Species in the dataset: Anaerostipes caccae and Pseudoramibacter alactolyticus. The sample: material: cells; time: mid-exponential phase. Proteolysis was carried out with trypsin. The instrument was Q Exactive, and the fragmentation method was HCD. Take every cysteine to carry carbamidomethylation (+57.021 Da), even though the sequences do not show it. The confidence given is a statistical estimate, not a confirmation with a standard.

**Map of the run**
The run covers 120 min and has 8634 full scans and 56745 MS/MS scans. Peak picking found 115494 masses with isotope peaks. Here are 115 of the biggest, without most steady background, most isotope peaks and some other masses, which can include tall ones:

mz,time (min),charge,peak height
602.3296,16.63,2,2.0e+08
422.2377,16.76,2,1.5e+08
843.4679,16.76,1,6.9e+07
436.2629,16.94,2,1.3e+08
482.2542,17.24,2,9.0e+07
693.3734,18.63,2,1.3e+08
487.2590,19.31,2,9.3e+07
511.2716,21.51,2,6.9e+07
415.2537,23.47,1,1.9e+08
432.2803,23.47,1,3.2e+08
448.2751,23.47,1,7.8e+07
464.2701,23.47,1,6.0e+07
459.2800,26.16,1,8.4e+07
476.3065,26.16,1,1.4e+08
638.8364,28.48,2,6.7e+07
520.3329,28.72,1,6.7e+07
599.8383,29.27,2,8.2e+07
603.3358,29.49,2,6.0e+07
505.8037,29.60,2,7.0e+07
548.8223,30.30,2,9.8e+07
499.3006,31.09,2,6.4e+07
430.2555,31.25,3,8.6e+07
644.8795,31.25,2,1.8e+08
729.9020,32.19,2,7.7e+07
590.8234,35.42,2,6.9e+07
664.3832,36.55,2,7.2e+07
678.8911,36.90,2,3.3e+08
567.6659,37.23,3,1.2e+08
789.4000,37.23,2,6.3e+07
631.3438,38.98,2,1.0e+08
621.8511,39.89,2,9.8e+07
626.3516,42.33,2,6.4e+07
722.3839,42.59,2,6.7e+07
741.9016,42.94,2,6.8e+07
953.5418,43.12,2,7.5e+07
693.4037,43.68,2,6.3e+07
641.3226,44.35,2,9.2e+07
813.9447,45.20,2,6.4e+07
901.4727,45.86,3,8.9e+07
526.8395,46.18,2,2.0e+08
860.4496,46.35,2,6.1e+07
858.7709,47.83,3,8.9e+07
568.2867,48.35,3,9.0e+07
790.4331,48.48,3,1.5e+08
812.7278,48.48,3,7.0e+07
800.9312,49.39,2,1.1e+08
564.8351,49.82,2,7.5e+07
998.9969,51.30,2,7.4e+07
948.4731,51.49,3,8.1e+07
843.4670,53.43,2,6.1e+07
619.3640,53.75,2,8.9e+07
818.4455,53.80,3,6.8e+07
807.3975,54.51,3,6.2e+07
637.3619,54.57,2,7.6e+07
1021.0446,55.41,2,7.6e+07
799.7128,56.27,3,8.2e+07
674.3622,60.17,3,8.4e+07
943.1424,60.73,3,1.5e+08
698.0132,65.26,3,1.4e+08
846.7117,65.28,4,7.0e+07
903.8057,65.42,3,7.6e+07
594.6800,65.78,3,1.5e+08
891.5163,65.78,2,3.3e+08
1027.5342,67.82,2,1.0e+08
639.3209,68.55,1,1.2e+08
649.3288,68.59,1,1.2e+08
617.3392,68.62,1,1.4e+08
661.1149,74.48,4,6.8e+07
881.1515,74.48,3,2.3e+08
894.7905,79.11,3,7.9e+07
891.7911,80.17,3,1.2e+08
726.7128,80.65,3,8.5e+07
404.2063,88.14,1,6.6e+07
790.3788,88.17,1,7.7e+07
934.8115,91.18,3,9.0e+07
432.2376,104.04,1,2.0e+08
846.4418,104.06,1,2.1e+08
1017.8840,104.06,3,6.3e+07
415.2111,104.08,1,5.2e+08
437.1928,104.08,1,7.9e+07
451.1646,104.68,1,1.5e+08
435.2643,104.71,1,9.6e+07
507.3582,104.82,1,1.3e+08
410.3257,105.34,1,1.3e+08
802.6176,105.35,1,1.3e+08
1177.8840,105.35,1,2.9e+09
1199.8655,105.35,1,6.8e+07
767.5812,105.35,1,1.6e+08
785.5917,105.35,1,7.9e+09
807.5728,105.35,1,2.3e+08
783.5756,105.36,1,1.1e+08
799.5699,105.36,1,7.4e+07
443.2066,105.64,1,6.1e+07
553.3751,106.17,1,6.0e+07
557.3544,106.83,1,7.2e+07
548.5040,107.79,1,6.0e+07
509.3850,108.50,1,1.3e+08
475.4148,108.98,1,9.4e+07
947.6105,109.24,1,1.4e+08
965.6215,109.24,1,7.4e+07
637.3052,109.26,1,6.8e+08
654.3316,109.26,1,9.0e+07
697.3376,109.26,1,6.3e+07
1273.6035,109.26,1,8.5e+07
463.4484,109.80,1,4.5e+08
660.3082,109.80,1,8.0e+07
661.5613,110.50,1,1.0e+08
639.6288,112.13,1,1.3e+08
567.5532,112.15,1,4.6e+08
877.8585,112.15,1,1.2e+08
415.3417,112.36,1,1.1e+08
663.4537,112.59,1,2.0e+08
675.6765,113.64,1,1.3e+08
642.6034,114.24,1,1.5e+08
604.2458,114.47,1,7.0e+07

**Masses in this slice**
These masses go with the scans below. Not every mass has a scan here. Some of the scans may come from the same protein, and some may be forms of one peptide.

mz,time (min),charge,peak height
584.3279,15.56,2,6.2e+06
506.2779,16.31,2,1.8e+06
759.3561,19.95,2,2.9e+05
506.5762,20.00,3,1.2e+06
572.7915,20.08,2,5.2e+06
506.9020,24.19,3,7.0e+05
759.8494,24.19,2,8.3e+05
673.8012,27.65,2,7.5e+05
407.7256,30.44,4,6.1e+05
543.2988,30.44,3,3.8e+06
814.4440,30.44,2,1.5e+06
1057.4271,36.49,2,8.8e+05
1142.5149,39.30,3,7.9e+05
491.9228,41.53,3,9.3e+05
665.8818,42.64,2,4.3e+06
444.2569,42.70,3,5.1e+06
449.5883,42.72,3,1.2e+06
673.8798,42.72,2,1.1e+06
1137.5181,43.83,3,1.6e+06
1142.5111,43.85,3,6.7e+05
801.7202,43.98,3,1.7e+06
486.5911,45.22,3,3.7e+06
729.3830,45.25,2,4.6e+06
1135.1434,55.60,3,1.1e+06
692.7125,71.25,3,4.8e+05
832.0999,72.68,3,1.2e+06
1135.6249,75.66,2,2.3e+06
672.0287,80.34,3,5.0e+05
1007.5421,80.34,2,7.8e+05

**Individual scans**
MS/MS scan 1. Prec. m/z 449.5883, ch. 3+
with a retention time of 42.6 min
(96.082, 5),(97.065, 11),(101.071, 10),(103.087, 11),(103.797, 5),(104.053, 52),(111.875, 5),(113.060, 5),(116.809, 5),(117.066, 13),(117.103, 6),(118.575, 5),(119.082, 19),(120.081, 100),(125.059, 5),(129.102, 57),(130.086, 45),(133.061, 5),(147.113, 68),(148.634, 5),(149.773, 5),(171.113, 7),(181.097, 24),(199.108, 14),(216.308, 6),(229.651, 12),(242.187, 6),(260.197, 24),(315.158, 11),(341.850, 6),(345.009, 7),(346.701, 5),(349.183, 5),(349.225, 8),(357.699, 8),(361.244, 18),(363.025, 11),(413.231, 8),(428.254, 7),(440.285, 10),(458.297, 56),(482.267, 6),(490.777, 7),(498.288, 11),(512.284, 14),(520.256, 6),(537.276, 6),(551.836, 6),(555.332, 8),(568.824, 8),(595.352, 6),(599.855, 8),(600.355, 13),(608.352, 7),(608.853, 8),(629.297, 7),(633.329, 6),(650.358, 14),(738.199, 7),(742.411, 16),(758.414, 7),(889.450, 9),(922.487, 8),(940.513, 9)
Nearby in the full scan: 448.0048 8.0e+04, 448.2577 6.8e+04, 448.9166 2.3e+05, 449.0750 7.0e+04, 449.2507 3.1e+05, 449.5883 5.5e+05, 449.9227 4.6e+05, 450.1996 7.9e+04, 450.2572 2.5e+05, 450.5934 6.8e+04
Sequence: M(ox)PLRDIFPTIK (very high, 99%)
From: Putative iron-sulfur cluster-binding protein (HMP0721_2473, E6MKD7)
Peaks accounted for: 120.081 [immonium F], 147.113 [y_1], 129.102 [y_1-H2O], 458.297 [y_4], 104.053 [immonium M], 130.086 [y_1-NH3], 260.197 [y_2], 181.097 [b_2-CH4SO], 361.244 [y_3], 199.108 [int PT], 600.355 [y_10²⁺], 229.651 [y_4²⁺], 315.158 [b_5²⁺], 440.285 [y_4-H2O], 889.450 [b_7], 171.113 [int PT-CO], 428.254 [precursor-CH4SO³⁺], 629.297 [b_5], 551.836 [y_9²⁺], 595.352 [int PLRDI], 242.187 [y_2-H2O]

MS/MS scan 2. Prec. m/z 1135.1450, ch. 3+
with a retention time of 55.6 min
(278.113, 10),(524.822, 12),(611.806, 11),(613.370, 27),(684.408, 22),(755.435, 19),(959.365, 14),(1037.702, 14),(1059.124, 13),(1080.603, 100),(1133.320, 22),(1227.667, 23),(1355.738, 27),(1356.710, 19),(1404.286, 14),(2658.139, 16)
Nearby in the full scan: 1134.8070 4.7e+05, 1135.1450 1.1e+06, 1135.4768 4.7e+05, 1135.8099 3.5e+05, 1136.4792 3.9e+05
Sequence: EM(ox)EECDYCCGFGGSYSVQFPEVAAPLVER as its M+1 isotope (high, 90%)
From: Putative iron-sulfur cluster-binding protein (HMP0721_2473, E6MKD7)
Peaks accounted for: 1080.603 [y_10], 1355.738 [y_12], 613.370 [y_5], 1227.667 [y_11], 684.408 [y_6], 1133.320 [b_8], 755.435 [y_7]

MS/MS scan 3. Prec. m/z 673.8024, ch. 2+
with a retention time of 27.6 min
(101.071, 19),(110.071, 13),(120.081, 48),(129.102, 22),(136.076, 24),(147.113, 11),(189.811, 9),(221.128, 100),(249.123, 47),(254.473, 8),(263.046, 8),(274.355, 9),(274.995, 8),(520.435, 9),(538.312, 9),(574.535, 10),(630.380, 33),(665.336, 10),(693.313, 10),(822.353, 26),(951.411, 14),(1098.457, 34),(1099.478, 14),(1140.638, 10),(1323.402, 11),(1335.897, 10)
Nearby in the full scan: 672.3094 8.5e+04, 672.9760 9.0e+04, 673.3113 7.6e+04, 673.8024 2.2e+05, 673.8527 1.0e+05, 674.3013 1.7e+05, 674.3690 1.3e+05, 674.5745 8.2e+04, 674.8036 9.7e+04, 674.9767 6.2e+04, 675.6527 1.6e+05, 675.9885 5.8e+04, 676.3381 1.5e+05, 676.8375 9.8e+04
Sequence: TFFEEGTEMQK (very high, 99%)
From: Putative iron-sulfur cluster-binding protein (HMP0721_2473, E6MKD7)
Peaks accounted for: 221.128 [a_2], 120.081 [immonium F], 249.123 [b_2], 1098.457 [y_9], 822.353 [y_7], 129.102 [y_1-H2O], 101.071 [immonium Q], 951.411 [y_8], 147.113 [y_1], 693.313 [y_6]

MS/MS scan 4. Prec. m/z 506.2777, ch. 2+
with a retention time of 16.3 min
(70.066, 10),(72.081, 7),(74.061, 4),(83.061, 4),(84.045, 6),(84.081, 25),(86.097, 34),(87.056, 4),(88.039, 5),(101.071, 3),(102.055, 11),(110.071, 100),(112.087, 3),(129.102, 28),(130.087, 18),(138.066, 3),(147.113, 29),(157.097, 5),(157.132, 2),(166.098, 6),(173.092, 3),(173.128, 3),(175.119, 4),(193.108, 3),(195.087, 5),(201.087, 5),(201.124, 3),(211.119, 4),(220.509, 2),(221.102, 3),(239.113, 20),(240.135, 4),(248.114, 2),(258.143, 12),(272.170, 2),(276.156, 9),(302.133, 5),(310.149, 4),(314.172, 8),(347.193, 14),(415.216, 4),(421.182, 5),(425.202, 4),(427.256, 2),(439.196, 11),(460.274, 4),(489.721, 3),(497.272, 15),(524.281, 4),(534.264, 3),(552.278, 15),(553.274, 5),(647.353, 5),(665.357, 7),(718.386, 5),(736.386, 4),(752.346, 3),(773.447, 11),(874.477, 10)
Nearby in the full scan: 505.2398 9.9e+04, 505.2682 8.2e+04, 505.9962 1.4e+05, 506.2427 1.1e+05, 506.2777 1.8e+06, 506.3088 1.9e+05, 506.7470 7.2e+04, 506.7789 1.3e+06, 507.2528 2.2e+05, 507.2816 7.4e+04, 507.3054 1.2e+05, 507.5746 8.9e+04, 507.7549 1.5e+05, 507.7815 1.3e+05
Sequence: HTAEIIAEK (very high, 99%)
From: Putative iron-sulfur cluster-binding protein (HMP0721_2473, E6MKD7)
Peaks accounted for: 110.071 [immonium H], 86.097 [immonium L/I], 147.113 [y_1], 129.102 [y_1-H2O], 84.081 [immonium K-NH3], 239.113 [b_2], 130.087 [y_1-NH3], 552.278 [b_5], 497.272 [precursor-H2O²⁺], 347.193 [y_3], 258.143 [y_2-H2O], 439.196 [b_4], 773.447 [y_7], 102.055 [immonium E], 874.477 [y_8], 276.156 [y_2], 314.172 [int AEI], 665.357 [b_6], 84.045 [immonium E-H2O], 302.133 [int TAE], 421.182 [b_4-H2O], 647.353 [b_6-H2O], 201.087 [int AE], 718.386 [b_7-H2O], 211.119 [a_2], 736.386 [b_7], 415.216 [int TAEI], 460.274 [y_4], 524.281 [a_5], 74.061 [immonium T], 310.149 [b_3], 534.264 [b_5-H2O], 173.092 [int TA], 221.102 [b_2-H2O], 427.256 [int AEII]

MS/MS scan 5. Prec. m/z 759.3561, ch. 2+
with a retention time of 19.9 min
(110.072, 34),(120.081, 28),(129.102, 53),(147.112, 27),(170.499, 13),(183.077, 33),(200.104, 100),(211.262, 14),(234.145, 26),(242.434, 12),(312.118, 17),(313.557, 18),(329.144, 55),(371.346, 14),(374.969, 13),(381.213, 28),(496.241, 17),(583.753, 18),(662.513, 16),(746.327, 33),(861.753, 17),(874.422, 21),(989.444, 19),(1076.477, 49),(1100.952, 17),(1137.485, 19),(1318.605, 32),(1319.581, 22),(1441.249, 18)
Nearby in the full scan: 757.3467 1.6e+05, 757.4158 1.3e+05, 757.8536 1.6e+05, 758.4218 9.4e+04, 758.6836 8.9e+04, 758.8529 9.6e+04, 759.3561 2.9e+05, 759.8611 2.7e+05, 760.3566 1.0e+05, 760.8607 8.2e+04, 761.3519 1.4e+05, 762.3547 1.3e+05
Sequence: AQELSDKSYDFSK (high, 90%)
From: Putative iron-sulfur cluster-binding protein (HMP0721_2473, E6MKD7)
Peaks accounted for: 200.104 [b_2], 329.144 [b_3], 129.102 [y_1-H2O], 1076.477 [y_9], 746.327 [y_6], 183.077 [b_2-NH3], 1318.605 [y_11], 120.081 [immonium F], 381.213 [y_3], 147.112 [y_1], 234.145 [y_2], 874.422 [y_7], 1137.485 [b_10], 989.444 [y_8], 312.118 [b_3-NH3], 496.241 [y_4]

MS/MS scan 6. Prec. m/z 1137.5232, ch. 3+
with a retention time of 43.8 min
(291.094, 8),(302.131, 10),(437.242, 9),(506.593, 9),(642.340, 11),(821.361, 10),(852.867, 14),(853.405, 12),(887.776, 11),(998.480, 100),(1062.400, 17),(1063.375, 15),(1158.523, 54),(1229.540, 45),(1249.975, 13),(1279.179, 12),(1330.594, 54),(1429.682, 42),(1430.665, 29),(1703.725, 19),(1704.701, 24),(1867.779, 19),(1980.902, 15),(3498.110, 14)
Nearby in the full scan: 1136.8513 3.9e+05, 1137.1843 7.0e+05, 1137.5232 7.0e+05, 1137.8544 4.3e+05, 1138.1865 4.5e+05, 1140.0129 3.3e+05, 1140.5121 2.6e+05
Sequence: TAELNIEAMHAEDYDYIVTACPSCTHQLR as its M+2 isotope (high, 85%); or none of these (very low, 15%)
From: Putative iron-sulfur cluster-binding protein (HMP0721_2473, E6MKD7)
Peaks accounted for: 998.480 [y_8], 1330.594 [y_11], 1158.523 [y_9], 1229.540 [y_10], 1429.682 [y_12], 1703.725 [b_15], 853.405 [y_14²⁺], 642.340 [b_6], 302.131 [b_3]

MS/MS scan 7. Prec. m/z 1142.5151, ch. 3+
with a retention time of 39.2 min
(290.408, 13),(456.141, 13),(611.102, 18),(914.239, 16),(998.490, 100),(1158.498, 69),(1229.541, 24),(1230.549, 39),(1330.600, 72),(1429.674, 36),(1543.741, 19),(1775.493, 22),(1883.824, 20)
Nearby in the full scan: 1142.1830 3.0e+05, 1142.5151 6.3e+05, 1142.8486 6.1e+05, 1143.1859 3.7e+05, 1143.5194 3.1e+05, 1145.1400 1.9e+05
Sequence: TAELNIEAM(ox)HAEDYDYIVTACPSCTHQLR as its M+1 isotope (low, 50%); or TAELNIEAMH(ox)AEDYDYIVTACPSCTHQLR as its M+1 isotope (very low, 10%); or none of these (low, 40%)
From: Putative iron-sulfur cluster-binding protein (HMP0721_2473, E6MKD7), if the peptide is right
Peaks accounted for under the best match: 998.490 [y_8], 1330.600 [y_11], 1158.498 [y_9], 1230.549 [y_10 M+1], 1429.674 [y_12], 1229.541 [y_10]

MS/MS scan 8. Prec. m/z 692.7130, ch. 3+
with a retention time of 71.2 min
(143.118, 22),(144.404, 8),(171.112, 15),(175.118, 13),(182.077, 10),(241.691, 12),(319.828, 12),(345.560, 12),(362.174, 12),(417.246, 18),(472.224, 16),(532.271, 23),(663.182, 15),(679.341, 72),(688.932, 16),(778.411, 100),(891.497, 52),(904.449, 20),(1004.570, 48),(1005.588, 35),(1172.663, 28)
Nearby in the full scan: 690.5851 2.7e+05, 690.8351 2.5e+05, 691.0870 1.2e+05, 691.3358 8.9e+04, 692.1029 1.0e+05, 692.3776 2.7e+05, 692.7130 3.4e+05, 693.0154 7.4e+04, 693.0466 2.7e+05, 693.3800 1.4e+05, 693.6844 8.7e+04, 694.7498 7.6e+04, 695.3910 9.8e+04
Sequence: AVFGETIANPALIVFDIER as its M+1 isotope (very high, 98%)
From: O-acetylhomoserine aminocarboxypropyltransferase/cysteine synthase (HMP0721_0366, E6MED3)
Peaks accounted for: 778.411 [y_6], 679.341 [y_5], 891.497 [y_7], 1004.570 [y_8], 1172.663 [y_10], 532.271 [y_4], 143.118 [a_2], 417.246 [y_3], 171.112 [b_2], 175.118 [y_1]

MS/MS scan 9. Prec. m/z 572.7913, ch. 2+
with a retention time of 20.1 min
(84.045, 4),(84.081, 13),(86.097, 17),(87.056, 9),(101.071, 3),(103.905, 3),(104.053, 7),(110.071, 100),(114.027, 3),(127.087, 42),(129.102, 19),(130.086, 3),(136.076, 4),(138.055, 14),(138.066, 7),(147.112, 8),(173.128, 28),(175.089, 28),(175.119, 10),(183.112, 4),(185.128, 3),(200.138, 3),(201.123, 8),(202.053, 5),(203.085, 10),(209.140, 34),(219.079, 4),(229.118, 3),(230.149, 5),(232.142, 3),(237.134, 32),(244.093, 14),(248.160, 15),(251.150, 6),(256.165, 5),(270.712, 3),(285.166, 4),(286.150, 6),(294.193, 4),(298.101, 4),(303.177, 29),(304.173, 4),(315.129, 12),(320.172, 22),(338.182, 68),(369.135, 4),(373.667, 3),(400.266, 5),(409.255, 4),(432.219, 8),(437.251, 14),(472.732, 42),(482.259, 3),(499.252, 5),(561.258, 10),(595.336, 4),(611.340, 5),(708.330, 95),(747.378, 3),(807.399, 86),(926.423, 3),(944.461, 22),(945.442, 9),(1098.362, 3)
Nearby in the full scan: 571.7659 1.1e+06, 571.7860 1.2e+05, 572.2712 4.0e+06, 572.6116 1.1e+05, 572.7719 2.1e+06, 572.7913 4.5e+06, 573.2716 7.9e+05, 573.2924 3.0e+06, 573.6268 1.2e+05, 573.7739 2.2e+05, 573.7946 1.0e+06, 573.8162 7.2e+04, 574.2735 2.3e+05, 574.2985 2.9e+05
Sequence: SLHVFEEQR (very high, 99%)
From: Putative iron-sulfur cluster-binding protein (HMP0721_2473, E6MKD7)
Peaks accounted for: 110.071 [immonium H], 708.330 [y_5], 807.399 [y_6], 338.182 [b_3], 472.732 [y_7²⁺], 209.140 [int HV-CO], 237.134 [int HV], 303.177 [y_2], 173.128 [a_2], 320.172 [b_3-H2O], 944.461 [y_7], 86.097 [immonium L/I], 437.251 [b_4], 175.119 [y_1], 561.258 [y_4], 432.219 [y_3], 201.123 [b_2], 251.150 [int LH], 286.150 [y_2-NH3], 84.045 [immonium E-H2O], 285.166 [y_2-H2O], 409.255 [a_4], 183.112 [b_2-H2O], 101.071 [immonium Q]

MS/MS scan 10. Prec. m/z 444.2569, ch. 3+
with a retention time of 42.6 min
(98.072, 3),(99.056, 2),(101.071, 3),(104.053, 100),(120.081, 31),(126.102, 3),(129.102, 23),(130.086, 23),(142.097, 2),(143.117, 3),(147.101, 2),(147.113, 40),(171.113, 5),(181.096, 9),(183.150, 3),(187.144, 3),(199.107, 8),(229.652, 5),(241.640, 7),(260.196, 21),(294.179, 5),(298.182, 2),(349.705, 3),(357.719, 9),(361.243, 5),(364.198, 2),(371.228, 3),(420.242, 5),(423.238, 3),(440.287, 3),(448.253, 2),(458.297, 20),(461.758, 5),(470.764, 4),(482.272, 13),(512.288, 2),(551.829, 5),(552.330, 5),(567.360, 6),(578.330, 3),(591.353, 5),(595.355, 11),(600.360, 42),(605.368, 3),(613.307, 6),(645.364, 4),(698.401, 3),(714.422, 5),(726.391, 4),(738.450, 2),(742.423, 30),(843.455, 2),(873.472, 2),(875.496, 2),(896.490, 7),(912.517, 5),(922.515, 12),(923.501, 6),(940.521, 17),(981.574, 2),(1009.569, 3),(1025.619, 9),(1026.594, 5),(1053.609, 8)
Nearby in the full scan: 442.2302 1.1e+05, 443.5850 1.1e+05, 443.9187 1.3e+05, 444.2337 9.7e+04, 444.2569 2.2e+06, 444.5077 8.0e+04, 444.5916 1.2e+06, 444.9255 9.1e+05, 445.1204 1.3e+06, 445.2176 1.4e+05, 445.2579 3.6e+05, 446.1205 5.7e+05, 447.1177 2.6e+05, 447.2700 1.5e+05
Against scan 1, this peptide measures about 15.99 Da lighter. Recurring here: scan 1's y_1, y_2, y_3, y_4, y_4²⁺, y_9²⁺ and y_10²⁺. Shifted by that mass: scan 1's b_5 to 613.307, b_7 to 873.472.
Sequence: MPLRDIFPTIK (very high, 99%)
From: Putative iron-sulfur cluster-binding protein (HMP0721_2473, E6MKD7)
Peaks accounted for: 104.053 [immonium M], 600.360 [y_10²⁺], 147.113 [y_1], 120.081 [immonium F], 742.423 [int PLRDIF], 130.086 [y_1-NH3], 129.102 [y_1-H2O], 260.196 [y_2], 458.297 [y_4], 482.272 [int PLRD], 595.355 [int PLRDI], 181.096 [int PT-H2O], 199.107 [int PT], 613.307 [b_5], 229.652 [y_4²⁺], 171.113 [int PT-CO], 591.353 [y_10-H2O²⁺], 294.179 [y_5-H2O²⁺], 361.243 [y_3], 552.330 [y_9²⁺ M+1], 551.829 [y_9²⁺], 726.391 [b_6], 440.287 [y_4-H2O], 605.368 [y_5], 698.401 [a_6], 873.472 [b_7]

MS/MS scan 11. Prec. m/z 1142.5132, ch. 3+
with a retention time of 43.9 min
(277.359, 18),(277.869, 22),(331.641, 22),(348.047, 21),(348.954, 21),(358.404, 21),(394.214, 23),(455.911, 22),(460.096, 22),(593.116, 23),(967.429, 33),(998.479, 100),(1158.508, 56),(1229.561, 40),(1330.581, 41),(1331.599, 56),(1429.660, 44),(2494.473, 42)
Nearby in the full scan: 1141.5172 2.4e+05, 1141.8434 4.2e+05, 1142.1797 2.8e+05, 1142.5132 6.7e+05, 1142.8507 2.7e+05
Sequence: TAELNIEAM(ox)HAEDYDYIVTACPSCTHQLR as its M+1 isotope (low, 50%); or TAELNIEAMH(ox)AEDYDYIVTACPSCTHQLR as its M+1 isotope (very low, 5%); or none of these (low, 45%)
From: Putative iron-sulfur cluster-binding protein (HMP0721_2473, E6MKD7), if the peptide is right
Peaks accounted for under the best match: 998.479 [y_8], 1158.508 [y_9], 1429.660 [y_12], 1330.581 [y_11]

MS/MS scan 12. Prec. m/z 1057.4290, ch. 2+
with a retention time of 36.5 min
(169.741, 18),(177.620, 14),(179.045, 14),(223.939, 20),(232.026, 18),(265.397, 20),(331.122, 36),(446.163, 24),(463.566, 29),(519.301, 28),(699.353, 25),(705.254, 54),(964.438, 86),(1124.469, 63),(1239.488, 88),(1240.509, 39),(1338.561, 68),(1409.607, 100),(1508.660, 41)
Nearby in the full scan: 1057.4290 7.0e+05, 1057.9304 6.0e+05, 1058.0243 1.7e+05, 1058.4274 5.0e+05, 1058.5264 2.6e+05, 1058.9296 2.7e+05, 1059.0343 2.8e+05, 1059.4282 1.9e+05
Sequence: DSGADCVAVDCPGCMMQIK (high, 90%)
From: Putative iron-sulfur cluster-binding protein (HMP0721_2473, E6MKD7)
Peaks accounted for: 1409.607 [y_12], 1239.488 [y_10], 964.438 [y_8], 1338.561 [y_11], 1124.469 [y_9], 705.254 [b_7], 1508.660 [y_13], 331.122 [b_4], 519.301 [y_4]

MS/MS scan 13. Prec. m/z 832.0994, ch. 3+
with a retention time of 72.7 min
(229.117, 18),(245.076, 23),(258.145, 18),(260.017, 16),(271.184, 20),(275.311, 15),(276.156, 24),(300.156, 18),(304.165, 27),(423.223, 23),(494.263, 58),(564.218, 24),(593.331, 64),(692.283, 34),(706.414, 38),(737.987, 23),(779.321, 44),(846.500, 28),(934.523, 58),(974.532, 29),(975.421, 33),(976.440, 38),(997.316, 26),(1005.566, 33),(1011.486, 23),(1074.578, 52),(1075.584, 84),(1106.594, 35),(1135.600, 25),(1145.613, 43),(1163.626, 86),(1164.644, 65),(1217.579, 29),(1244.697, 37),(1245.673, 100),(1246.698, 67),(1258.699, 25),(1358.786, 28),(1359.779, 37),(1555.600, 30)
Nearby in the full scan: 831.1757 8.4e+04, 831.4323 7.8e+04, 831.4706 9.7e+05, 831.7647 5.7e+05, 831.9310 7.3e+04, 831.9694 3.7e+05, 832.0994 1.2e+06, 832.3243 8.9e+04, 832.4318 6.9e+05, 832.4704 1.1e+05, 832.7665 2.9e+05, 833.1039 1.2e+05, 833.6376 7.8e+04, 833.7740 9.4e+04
Sequence: YGDEVQSPVIELGTADILVAFEK as its M+1 isotope (very high, 99%)
From: Putative indolepyruvate ferredoxin oxidoreductase, beta subunit (HMP0721_0622, E6MF39)
Peaks accounted for: 1163.626 [y_11], 593.331 [y_5], 494.263 [y_4], 934.523 [y_8], 779.321 [b_7], 1145.613 [y_11-H2O], 706.414 [y_6], 1106.594 [y_10], 692.283 [b_6], 1005.566 [y_9], 1217.579 [b_11], 1258.699 [y_12-H2O], 276.156 [y_2], 423.223 [y_3], 245.076 [int DE], 258.145 [y_2-H2O], 229.117 [int EV], 300.156 [int ELG]

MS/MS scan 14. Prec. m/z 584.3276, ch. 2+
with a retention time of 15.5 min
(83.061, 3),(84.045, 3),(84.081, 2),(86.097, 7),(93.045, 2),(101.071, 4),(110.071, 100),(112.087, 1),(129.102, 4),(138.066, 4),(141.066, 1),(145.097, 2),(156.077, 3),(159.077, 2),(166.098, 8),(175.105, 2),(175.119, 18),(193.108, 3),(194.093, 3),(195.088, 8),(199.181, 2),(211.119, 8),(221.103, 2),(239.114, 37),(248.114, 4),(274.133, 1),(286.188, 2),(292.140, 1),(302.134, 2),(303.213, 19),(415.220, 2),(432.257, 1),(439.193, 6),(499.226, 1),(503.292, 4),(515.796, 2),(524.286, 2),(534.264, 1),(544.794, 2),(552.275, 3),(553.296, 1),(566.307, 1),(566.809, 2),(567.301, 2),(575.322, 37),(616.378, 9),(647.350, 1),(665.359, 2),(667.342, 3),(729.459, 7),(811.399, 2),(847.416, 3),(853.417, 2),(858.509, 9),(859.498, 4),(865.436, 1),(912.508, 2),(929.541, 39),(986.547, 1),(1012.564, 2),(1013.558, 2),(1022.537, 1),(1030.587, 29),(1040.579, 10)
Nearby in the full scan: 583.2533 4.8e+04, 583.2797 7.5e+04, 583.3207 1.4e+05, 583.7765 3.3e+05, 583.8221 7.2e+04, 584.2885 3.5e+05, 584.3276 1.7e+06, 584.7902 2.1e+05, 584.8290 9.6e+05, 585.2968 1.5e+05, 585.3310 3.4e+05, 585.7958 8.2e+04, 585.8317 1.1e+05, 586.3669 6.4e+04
Compared with scan 4, this peptide measures about 156.10 Da heavier. The peaks in common include that scan's b_2, b_4, b_5 and b_6. Shifted by that mass: that scan's y_1 to 303.213 (y_2 here), y_2 to 432.257 (y_3 here), y_3 to 503.292 (y_4 here), y_4 to 616.378 (y_5 here), y_7 to 929.541 (y_8 here).
Sequence: HTAEIIAEKR (very high, 99%)
From: Putative iron-sulfur cluster-binding protein (HMP0721_2473, E6MKD7)
Peaks accounted for: 110.071 [immonium H], 929.541 [y_8], 239.114 [b_2], 575.322 [precursor-H2O²⁺], 1030.587 [y_9], 303.213 [y_2], 175.119 [y_1], 858.509 [y_7], 616.378 [y_5], 211.119 [a_2], 729.459 [y_6], 86.097 [immonium L/I], 439.193 [b_4], 503.292 [y_4], 552.275 [b_5], 84.045 [immonium E-H2O], 221.103 [b_2-H2O], 912.508 [y_8-NH3], 1013.558 [y_9-NH3], 286.188 [y_2-NH3], 515.796 [y_9²⁺], 302.134 [int TAE], 415.220 [int TAEI], 665.359 [b_6], 524.286 [a_5], 84.081 [immonium K-NH3], 432.257 [y_3], 292.140 [b_3-H2O], 112.087 [immonium R-NH3], 534.264 [b_5-H2O], 647.350 [b_6-H2O], 865.436 [b_8]

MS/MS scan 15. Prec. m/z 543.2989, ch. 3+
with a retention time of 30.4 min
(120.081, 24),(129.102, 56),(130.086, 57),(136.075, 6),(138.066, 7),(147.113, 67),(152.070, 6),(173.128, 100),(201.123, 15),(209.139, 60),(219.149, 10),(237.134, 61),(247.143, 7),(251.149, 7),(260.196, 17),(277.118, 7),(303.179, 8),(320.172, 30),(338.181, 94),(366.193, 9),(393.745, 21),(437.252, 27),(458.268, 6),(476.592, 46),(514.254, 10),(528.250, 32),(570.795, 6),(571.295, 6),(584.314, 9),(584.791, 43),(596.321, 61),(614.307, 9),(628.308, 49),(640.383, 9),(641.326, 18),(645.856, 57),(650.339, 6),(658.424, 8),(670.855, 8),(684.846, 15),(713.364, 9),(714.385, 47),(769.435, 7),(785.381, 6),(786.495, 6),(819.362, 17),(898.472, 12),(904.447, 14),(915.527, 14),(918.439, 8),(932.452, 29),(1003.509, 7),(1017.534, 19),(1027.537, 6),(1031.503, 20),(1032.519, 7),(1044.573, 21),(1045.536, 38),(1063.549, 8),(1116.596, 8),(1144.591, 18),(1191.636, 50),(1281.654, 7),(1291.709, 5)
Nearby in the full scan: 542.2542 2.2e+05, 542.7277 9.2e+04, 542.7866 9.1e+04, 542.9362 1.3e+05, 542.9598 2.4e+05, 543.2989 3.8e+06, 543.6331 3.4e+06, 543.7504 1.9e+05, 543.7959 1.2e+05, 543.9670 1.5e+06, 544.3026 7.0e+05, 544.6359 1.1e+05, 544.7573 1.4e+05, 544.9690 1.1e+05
Relative to scan 9, the neutral mass is about 483.31 Da heavier. Shared peaks include that scan's b_2, b_3 and b_4. Moved by the same mass, divided by the ion's charge: that scan's y_1 to 658.424 (y_5 here), y_3 to 915.527 (y_7 here), y_4 to 1044.573 (y_8 here), y_5 to 1191.636 (y_9 here), y_7²⁺ to 714.385 (y_11²⁺ here).
Sequence: SLHVFEEQRELLK (very high, 99%)
From: Putative iron-sulfur cluster-binding protein (HMP0721_2473, E6MKD7)
Peaks accounted for: 173.128 [a_2], 338.181 [b_3], 147.113 [y_1], 237.134 [int HV], 596.321 [y_9²⁺], 209.139 [int HV-CO], 130.086 [y_1-NH3], 645.856 [y_10²⁺], 129.102 [y_1-H2O], 1191.636 [y_9], 628.308 [b_10²⁺], 714.385 [y_11²⁺], 476.592 [y_11³⁺], 320.172 [b_3-H2O], 437.252 [b_4], 120.081 [immonium F], 1044.573 [y_8], 393.745 [y_6²⁺], 260.196 [y_2], 201.123 [b_2], 684.846 [b_11²⁺], 915.527 [y_7], 219.149 [int VF-CO], 584.314 [b_5], 713.364 [b_6], 658.424 [y_5], 277.118 [int FE], 251.149 [int LH], 247.143 [int VF], 458.268 [y_7²⁺], 1027.537 [y_8-NH3]

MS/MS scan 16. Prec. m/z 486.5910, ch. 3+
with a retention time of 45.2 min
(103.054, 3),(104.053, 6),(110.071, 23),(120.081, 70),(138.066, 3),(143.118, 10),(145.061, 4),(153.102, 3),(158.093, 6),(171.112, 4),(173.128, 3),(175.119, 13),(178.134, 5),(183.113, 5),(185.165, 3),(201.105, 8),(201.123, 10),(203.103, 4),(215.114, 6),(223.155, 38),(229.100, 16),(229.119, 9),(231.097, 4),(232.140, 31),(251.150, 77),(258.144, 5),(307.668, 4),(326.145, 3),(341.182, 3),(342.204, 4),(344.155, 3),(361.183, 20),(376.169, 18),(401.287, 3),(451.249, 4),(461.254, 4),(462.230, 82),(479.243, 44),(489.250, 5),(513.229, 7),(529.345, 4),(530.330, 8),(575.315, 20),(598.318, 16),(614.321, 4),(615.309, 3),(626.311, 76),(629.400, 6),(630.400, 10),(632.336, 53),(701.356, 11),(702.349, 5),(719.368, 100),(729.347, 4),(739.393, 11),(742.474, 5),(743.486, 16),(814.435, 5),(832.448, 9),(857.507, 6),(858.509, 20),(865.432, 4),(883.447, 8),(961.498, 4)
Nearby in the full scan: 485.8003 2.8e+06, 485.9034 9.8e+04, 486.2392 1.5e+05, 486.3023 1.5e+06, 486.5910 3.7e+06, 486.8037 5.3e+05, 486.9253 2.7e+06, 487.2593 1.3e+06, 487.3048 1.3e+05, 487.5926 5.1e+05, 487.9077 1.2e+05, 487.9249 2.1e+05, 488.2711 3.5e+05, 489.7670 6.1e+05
Sequence: HLPMFLSGLTEGR (very high, 99%)
From: Putative iron-sulfur cluster-binding protein (HMP0721_2473, E6MKD7)
Peaks accounted for: 719.368 [y_7], 462.230 [y_4], 251.150 [b_2], 626.311 [b_5], 120.081 [immonium F], 632.336 [y_6], 479.243 [b_4], 223.155 [a_2], 232.140 [y_2], 110.071 [immonium H], 575.315 [y_5], 361.183 [y_3], 376.169 [int PMF], 229.100 [int PM], 598.318 [a_5], 175.119 [y_1], 701.356 [y_7-H2O], 739.393 [b_6], 143.118 [int GL-CO], 201.123 [int LS], 832.448 [y_8], 883.447 [b_8], 201.105 [int PM-CO], 215.114 [y_2-NH3], 158.093 [y_1-NH3], 104.053 [immonium M], 814.435 [y_8-H2O], 489.250 [int LPMF], 183.113 [int LS-H2O], 258.144 [int LSG], 231.097 [int TE], 614.321 [y_6-H2O], 145.061 [int SG], 171.112 [int GL], 865.432 [b_8-H2O], 203.103 [int TE-CO], 307.668 [y_6-H2O²⁺], 451.249 [a_4], 615.309 [y_6-NH3], 173.128 [int LS-CO], 344.155 [y_3-NH3]

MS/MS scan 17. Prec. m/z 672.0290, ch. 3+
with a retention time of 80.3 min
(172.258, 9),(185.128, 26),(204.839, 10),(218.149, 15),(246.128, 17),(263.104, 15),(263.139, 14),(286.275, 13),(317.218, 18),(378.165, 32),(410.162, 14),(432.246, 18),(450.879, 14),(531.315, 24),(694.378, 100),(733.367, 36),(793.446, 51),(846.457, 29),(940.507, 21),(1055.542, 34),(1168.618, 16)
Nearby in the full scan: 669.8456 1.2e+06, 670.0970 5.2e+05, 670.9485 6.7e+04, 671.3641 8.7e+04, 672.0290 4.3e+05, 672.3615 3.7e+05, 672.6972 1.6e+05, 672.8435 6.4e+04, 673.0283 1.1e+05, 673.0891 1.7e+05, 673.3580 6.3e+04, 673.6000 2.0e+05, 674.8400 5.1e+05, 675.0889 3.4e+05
Sequence: IALFAGCLLDFVYVDVAK (very high, 99%)
From: Putative iron-sulfur cluster-binding protein (HMP0721_2473, E6MKD7)
Peaks accounted for: 694.378 [y_6], 793.446 [y_7], 733.367 [b_7], 1055.542 [y_9], 378.165 [int YVD], 846.457 [b_8], 185.128 [b_2], 531.315 [y_5], 940.507 [y_8], 317.218 [y_3], 432.246 [y_4], 1168.618 [y_10], 218.149 [y_2], 263.104 [int DF], 263.139 [int VY]

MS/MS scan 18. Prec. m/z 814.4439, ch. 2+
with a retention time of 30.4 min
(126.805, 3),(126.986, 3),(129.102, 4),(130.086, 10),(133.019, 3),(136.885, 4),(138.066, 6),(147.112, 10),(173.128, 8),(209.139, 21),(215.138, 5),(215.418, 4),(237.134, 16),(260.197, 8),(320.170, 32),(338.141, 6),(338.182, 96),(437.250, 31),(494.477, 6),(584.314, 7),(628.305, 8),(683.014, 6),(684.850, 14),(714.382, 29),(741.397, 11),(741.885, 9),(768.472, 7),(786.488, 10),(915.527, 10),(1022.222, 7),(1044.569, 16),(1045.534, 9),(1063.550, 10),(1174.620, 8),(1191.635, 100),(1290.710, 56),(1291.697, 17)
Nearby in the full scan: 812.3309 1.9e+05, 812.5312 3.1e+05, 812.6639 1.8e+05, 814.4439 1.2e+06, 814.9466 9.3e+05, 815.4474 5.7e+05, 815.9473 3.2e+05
Same neutral mass as scan 15, in a different charge state and at about the same time. The peaks in common include that scan's b_10²⁺, b_11²⁺, y_1, y_2, y_7, y_8, y_9 and y_11²⁺.
Sequence: SLHVFEEQRELLK (very high, 99%)
From: Putative iron-sulfur cluster-binding protein (HMP0721_2473, E6MKD7)
Peaks accounted for: 1191.635 [y_9], 338.182 [b_3], 1290.710 [y_10], 320.170 [b_3-H2O], 437.250 [b_4], 714.382 [y_11²⁺], 209.139 [int HV-CO], 237.134 [int HV], 1044.569 [y_8], 684.850 [b_11²⁺], 741.397 [b_12²⁺], 786.488 [y_6], 915.527 [y_7], 147.112 [y_1], 130.086 [y_1-NH3], 628.305 [b_10²⁺], 1174.620 [y_9-NH3], 173.128 [a_2], 260.197 [y_2], 584.314 [b_5], 768.472 [y_6-H2O], 129.102 [y_1-H2O]

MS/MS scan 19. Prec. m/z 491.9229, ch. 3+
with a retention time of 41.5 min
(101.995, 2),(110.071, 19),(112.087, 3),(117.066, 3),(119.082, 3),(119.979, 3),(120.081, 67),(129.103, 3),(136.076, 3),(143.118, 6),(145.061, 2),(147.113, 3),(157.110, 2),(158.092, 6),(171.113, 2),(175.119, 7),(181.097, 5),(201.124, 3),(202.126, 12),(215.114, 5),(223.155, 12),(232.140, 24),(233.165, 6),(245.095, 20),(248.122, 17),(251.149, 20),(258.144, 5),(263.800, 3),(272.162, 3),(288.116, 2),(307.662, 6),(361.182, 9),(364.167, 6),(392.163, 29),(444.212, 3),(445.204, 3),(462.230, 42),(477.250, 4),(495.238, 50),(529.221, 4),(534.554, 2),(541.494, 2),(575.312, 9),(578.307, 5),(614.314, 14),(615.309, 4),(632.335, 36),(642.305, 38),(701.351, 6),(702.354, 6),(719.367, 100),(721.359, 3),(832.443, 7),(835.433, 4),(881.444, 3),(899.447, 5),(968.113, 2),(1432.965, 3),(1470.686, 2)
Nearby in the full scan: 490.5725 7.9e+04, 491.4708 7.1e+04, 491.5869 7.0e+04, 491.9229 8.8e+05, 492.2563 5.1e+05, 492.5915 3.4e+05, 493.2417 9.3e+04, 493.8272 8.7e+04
Relative to scan 16, this peptide measures about 16.00 Da heavier. Recurring here: scan 16's y_1, y_2, y_3, y_4, y_5, y_6, y_7 and y_8. Shifted by that mass: that scan's b_4 to 495.238, b_5 to 642.305, b_8 to 899.447.
Sequence: HLPM(ox)FLSGLTEGR (very high, 99%)
From: Putative iron-sulfur cluster-binding protein (HMP0721_2473, E6MKD7)
Peaks accounted for: 719.367 [y_7], 120.081 [immonium F], 495.238 [b_4], 462.230 [y_4], 642.305 [b_5], 632.335 [y_6], 392.163 [int PM(ox)F], 232.140 [y_2], 245.095 [int PM(ox)], 251.149 [b_2], 110.071 [immonium H], 248.122 [b_4²⁺], 614.314 [a_5], 223.155 [a_2], 361.182 [y_3], 575.312 [y_5], 175.119 [y_1], 832.443 [y_8], 158.092 [y_1-NH3], 701.351 [y_7-H2O], 143.118 [int GL-CO], 578.307 [b_5-CH4SO], 181.097 [y_3²⁺], 899.447 [b_8], 215.114 [y_2-NH3], 258.144 [int LSG], 615.309 [y_6-NH3], 201.124 [int LS], 117.066 [int SG-CO], 112.087 [immonium R-NH3], 445.204 [y_4-NH3], 272.162 [int GLT], 171.113 [int GL], 145.061 [int SG]

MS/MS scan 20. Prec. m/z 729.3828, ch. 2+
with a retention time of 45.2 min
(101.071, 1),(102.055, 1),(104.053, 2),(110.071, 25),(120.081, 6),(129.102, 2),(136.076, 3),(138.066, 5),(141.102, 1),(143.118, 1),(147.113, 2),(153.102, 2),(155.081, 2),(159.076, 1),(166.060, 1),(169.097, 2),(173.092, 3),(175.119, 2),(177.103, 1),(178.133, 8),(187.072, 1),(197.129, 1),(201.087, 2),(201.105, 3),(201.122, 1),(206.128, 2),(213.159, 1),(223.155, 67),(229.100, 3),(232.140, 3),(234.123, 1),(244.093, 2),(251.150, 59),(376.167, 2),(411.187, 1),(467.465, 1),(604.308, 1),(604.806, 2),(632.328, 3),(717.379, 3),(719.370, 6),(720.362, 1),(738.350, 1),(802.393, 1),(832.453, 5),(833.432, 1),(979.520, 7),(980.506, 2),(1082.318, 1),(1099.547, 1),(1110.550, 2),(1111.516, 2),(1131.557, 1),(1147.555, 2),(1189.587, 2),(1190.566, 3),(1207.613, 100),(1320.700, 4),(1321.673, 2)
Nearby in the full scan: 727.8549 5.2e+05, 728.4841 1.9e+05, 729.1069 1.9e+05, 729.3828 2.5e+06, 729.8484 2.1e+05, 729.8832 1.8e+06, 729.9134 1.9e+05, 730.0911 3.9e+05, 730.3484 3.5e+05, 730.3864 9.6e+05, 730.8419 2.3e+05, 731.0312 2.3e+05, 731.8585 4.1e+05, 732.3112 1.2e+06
Same neutral mass as scan 16, in a different charge state and at about the same time. The peaks in common include scan 16's b_2, y_1, y_2, y_6, y_7 and y_8.
Sequence: HLPMFLSGLTEGR (very high, 99%)
From: Putative iron-sulfur cluster-binding protein (HMP0721_2473, E6MKD7)
Peaks accounted for: 1207.613 [y_11], 223.155 [a_2], 251.150 [b_2], 110.071 [immonium H], 979.520 [y_9], 719.370 [y_7], 120.081 [immonium F], 832.453 [y_8], 1320.700 [y_12], 232.140 [y_2], 632.328 [y_6], 229.100 [int PM], 201.105 [int PM-CO], 376.167 [int PMF], 175.119 [y_1], 604.806 [b_11-H2O²⁺], 1110.550 [y_10], 1189.587 [y_11-H2O], 104.053 [immonium M], 604.308 [y_11²⁺], 102.055 [immonium E], 187.072 [int EG], 201.122 [int LS], 159.076 [int EG-CO]

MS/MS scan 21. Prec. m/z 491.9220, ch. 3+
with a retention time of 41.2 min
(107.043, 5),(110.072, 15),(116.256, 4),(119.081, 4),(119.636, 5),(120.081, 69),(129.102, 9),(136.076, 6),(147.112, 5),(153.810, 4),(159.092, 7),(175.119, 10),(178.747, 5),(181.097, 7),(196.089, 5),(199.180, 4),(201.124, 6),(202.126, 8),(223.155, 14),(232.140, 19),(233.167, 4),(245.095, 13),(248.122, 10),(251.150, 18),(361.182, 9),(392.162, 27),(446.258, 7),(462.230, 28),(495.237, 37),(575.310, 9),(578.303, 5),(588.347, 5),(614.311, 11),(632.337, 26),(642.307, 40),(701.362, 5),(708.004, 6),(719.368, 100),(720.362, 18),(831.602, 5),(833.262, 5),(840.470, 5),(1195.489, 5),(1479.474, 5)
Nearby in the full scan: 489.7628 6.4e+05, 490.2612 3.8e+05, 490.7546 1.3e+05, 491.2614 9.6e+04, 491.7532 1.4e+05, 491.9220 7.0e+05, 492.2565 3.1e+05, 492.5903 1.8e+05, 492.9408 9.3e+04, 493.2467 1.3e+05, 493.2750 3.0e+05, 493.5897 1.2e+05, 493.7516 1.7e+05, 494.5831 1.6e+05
The same precursor as scan 19 and at about the same time. Shared peaks include scan 19's y_1, y_2, y_3, y_3²⁺, y_4, y_5, y_6 and y_7.
Sequence: HLPM(ox)FLSGLTEGR (very high, 99%)
From: Putative iron-sulfur cluster-binding protein (HMP0721_2473, E6MKD7)
Peaks accounted for: 719.368 [y_7], 120.081 [immonium F], 642.307 [b_5], 495.237 [b_4], 462.230 [y_4], 392.162 [int PM(ox)F], 632.337 [y_6], 232.140 [y_2], 251.150 [b_2], 110.072 [immonium H], 223.155 [a_2], 245.095 [int PM(ox)], 614.311 [a_5], 248.122 [b_4²⁺], 175.119 [y_1], 575.310 [y_5], 361.182 [y_3], 181.097 [y_3²⁺], 201.124 [int LS], 701.362 [y_7-H2O]

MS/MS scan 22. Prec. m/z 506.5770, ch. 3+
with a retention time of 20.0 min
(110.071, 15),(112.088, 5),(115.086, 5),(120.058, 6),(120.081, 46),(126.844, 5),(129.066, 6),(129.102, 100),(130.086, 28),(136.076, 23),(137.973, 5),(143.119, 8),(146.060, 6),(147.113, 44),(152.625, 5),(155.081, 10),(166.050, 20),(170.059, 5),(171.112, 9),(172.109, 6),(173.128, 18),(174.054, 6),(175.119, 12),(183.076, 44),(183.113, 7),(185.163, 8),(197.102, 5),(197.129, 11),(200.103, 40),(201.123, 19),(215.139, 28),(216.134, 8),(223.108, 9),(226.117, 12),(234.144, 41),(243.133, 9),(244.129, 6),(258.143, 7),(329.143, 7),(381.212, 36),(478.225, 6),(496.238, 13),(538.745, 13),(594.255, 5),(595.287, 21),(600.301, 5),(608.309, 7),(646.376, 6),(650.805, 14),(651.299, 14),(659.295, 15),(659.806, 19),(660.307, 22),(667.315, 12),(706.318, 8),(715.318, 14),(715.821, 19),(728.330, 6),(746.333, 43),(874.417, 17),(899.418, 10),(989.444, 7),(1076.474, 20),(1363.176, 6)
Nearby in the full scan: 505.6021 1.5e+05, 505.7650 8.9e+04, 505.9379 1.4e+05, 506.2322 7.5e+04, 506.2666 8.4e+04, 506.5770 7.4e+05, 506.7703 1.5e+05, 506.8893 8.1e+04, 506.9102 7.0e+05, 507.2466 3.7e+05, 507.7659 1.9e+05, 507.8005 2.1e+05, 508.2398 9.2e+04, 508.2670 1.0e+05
Same neutral mass as scan 5, in a different charge state and at about the same time. The peaks in common include scan 5's y_1, y_2, y_3, y_4, y_6, y_7, y_8 and y_9.
Sequence: AQELSDKSYDFSK (very high, 99%)
From: Putative iron-sulfur cluster-binding protein (HMP0721_2473, E6MKD7)
Peaks accounted for: 129.102 [y_1-H2O], 120.081 [immonium F], 147.113 [y_1], 183.076 [b_2-NH3], 746.333 [y_6], 234.144 [y_2], 200.103 [b_2], 381.212 [y_3], 215.139 [int EL-CO], 130.086 [y_1-NH3], 136.076 [immonium Y], 660.307 [y_11²⁺ M+1], 595.287 [y_10²⁺], 1076.474 [y_9], 715.821 [y_12-NH3²⁺ M+1], 201.123 [int LS], 659.806 [y_11²⁺], 173.128 [int LS-CO], 874.417 [y_7], 659.295 [y_5], 650.805 [y_11-H2O²⁺], 715.318 [y_12-NH3²⁺], 651.299 [y_11-NH3²⁺], 496.238 [y_4], 538.745 [y_9²⁺], 243.133 [int EL], 216.134 [y_2-H2O], 329.143 [b_3], 989.444 [y_8], 183.113 [int LS-H2O], 172.109 [a_2], 728.330 [y_6-H2O], 244.129 [int DK], 478.225 [y_4-H2O]

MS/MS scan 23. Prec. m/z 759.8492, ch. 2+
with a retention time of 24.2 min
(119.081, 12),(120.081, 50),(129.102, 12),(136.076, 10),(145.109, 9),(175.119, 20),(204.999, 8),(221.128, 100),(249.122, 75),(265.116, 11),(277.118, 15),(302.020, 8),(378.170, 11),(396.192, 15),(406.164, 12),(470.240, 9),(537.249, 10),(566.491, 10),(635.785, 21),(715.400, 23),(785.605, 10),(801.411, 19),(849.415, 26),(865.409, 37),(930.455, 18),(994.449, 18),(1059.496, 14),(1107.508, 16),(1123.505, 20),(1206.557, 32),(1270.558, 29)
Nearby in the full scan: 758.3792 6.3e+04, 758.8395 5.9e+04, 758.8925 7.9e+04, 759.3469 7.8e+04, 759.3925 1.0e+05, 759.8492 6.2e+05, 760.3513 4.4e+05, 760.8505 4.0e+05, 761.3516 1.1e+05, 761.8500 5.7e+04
Against scan 3, the neutral mass is about 172.09 Da heavier. Shared peaks include that scan's b_2. Shifted by that mass: scan 3's y_6 to 865.409 (y_7 here), y_7 to 994.449 (y_8 here), y_8 to 1123.505 (y_9 here), y_9 to 1270.558 (y_10 here).
Sequence: TFFEEGTEM(ox)QKR (high, 90%)
From: Putative iron-sulfur cluster-binding protein (HMP0721_2473, E6MKD7)
Peaks accounted for: 221.128 [a_2], 249.122 [b_2], 120.081 [immonium F], 865.409 [y_7], 1270.558 [y_10], 635.785 [y_10²⁺], 175.119 [y_1], 1123.505 [y_9], 930.455 [y_8-CH4SO], 994.449 [y_8], 277.118 [int FE], 396.192 [b_3], 1059.496 [y_9-CH4SO]

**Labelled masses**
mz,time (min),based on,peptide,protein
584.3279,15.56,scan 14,HTAEIIAEKR,Putative iron-sulfur cluster-binding protein (E6MKD7)
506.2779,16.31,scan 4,HTAEIIAEK,Putative iron-sulfur cluster-binding protein (E6MKD7)
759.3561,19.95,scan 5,AQELSDKSYDFSK,Putative iron-sulfur cluster-binding protein (E6MKD7)
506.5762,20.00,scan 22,AQELSDKSYDFSK,Putative iron-sulfur cluster-binding protein (E6MKD7)
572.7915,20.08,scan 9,SLHVFEEQR,Putative iron-sulfur cluster-binding protein (E6MKD7)
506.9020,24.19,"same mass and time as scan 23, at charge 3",TFFEEGTEM(ox)QKR,Putative iron-sulfur cluster-binding protein (E6MKD7)
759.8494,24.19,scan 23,TFFEEGTEM(ox)QKR,Putative iron-sulfur cluster-binding protein (E6MKD7)
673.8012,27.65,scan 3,TFFEEGTEMQK,Putative iron-sulfur cluster-binding protein (E6MKD7)
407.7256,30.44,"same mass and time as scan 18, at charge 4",SLHVFEEQRELLK,Putative iron-sulfur cluster-binding protein (E6MKD7)
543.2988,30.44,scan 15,SLHVFEEQRELLK,Putative iron-sulfur cluster-binding protein (E6MKD7)
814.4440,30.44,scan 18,SLHVFEEQRELLK,Putative iron-sulfur cluster-binding protein (E6MKD7)
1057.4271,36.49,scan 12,DSGADCVAVDCPGCMMQIK,Putative iron-sulfur cluster-binding protein (E6MKD7)
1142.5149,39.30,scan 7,TAELNIEAM(ox)HAEDYDYIVTACPSCTHQLR as its M+1 isotope (uncertain),"Putative iron-sulfur cluster-binding protein (E6MKD7), if the peptide is right"
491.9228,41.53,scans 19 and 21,HLPM(ox)FLSGLTEGR,Putative iron-sulfur cluster-binding protein (E6MKD7)
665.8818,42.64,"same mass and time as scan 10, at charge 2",MPLRDIFPTIK,Putative iron-sulfur cluster-binding protein (E6MKD7)
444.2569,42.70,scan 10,MPLRDIFPTIK,Putative iron-sulfur cluster-binding protein (E6MKD7)
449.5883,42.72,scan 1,M(ox)PLRDIFPTIK,Putative iron-sulfur cluster-binding protein (E6MKD7)
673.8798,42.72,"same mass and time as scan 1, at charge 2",M(ox)PLRDIFPTIK,Putative iron-sulfur cluster-binding protein (E6MKD7)
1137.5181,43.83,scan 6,TAELNIEAMHAEDYDYIVTACPSCTHQLR as its M+2 isotope,Putative iron-sulfur cluster-binding protein (E6MKD7)
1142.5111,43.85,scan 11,TAELNIEAM(ox)HAEDYDYIVTACPSCTHQLR as its M+1 isotope (only a guess),"Putative iron-sulfur cluster-binding protein (E6MKD7), if the peptide is right"
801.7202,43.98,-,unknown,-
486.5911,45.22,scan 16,HLPMFLSGLTEGR,Putative iron-sulfur cluster-binding protein (E6MKD7)
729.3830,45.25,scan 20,HLPMFLSGLTEGR,Putative iron-sulfur cluster-binding protein (E6MKD7)
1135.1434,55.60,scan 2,EM(ox)EECDYCCGFGGSYSVQFPEVAAPLVER as its M+1 isotope,Putative iron-sulfur cluster-binding protein (E6MKD7)
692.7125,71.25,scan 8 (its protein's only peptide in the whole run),AVFGETIANPALIVFDIER as its M+1 isotope,O-acetylhomoserine aminocarboxypropyltransferase/cysteine synthase (E6MED3) (rests on one peptide)
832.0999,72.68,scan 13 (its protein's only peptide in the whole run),YGDEVQSPVIELGTADILVAFEK as its M+1 isotope,"Putative indolepyruvate ferredoxin oxidoreductase, beta subunit (E6MF39) (rests on one peptide)"
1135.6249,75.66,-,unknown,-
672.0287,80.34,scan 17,IALFAGCLLDFVYVDVAK,Putative iron-sulfur cluster-binding protein (E6MKD7)
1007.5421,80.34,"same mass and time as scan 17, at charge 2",IALFAGCLLDFVYVDVAK,Putative iron-sulfur cluster-binding protein (E6MKD7)

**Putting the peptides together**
- Scans 1, 2, 3, 4, 5, 6, 9, 10, 12, 14, 15, 16, 17, 18, 19, 20, 21, 22 and 23: 13 peptides of Putative iron-sulfur cluster-binding protein (HMP0721_2473, E6MKD7). These scans cover residues 443-455, 463-473, 483-500, 538-566, 570-594, 624-636, 645-673, 680-698 and 712-721 of its 724 residues. Scans 7 and 11 may belong here too.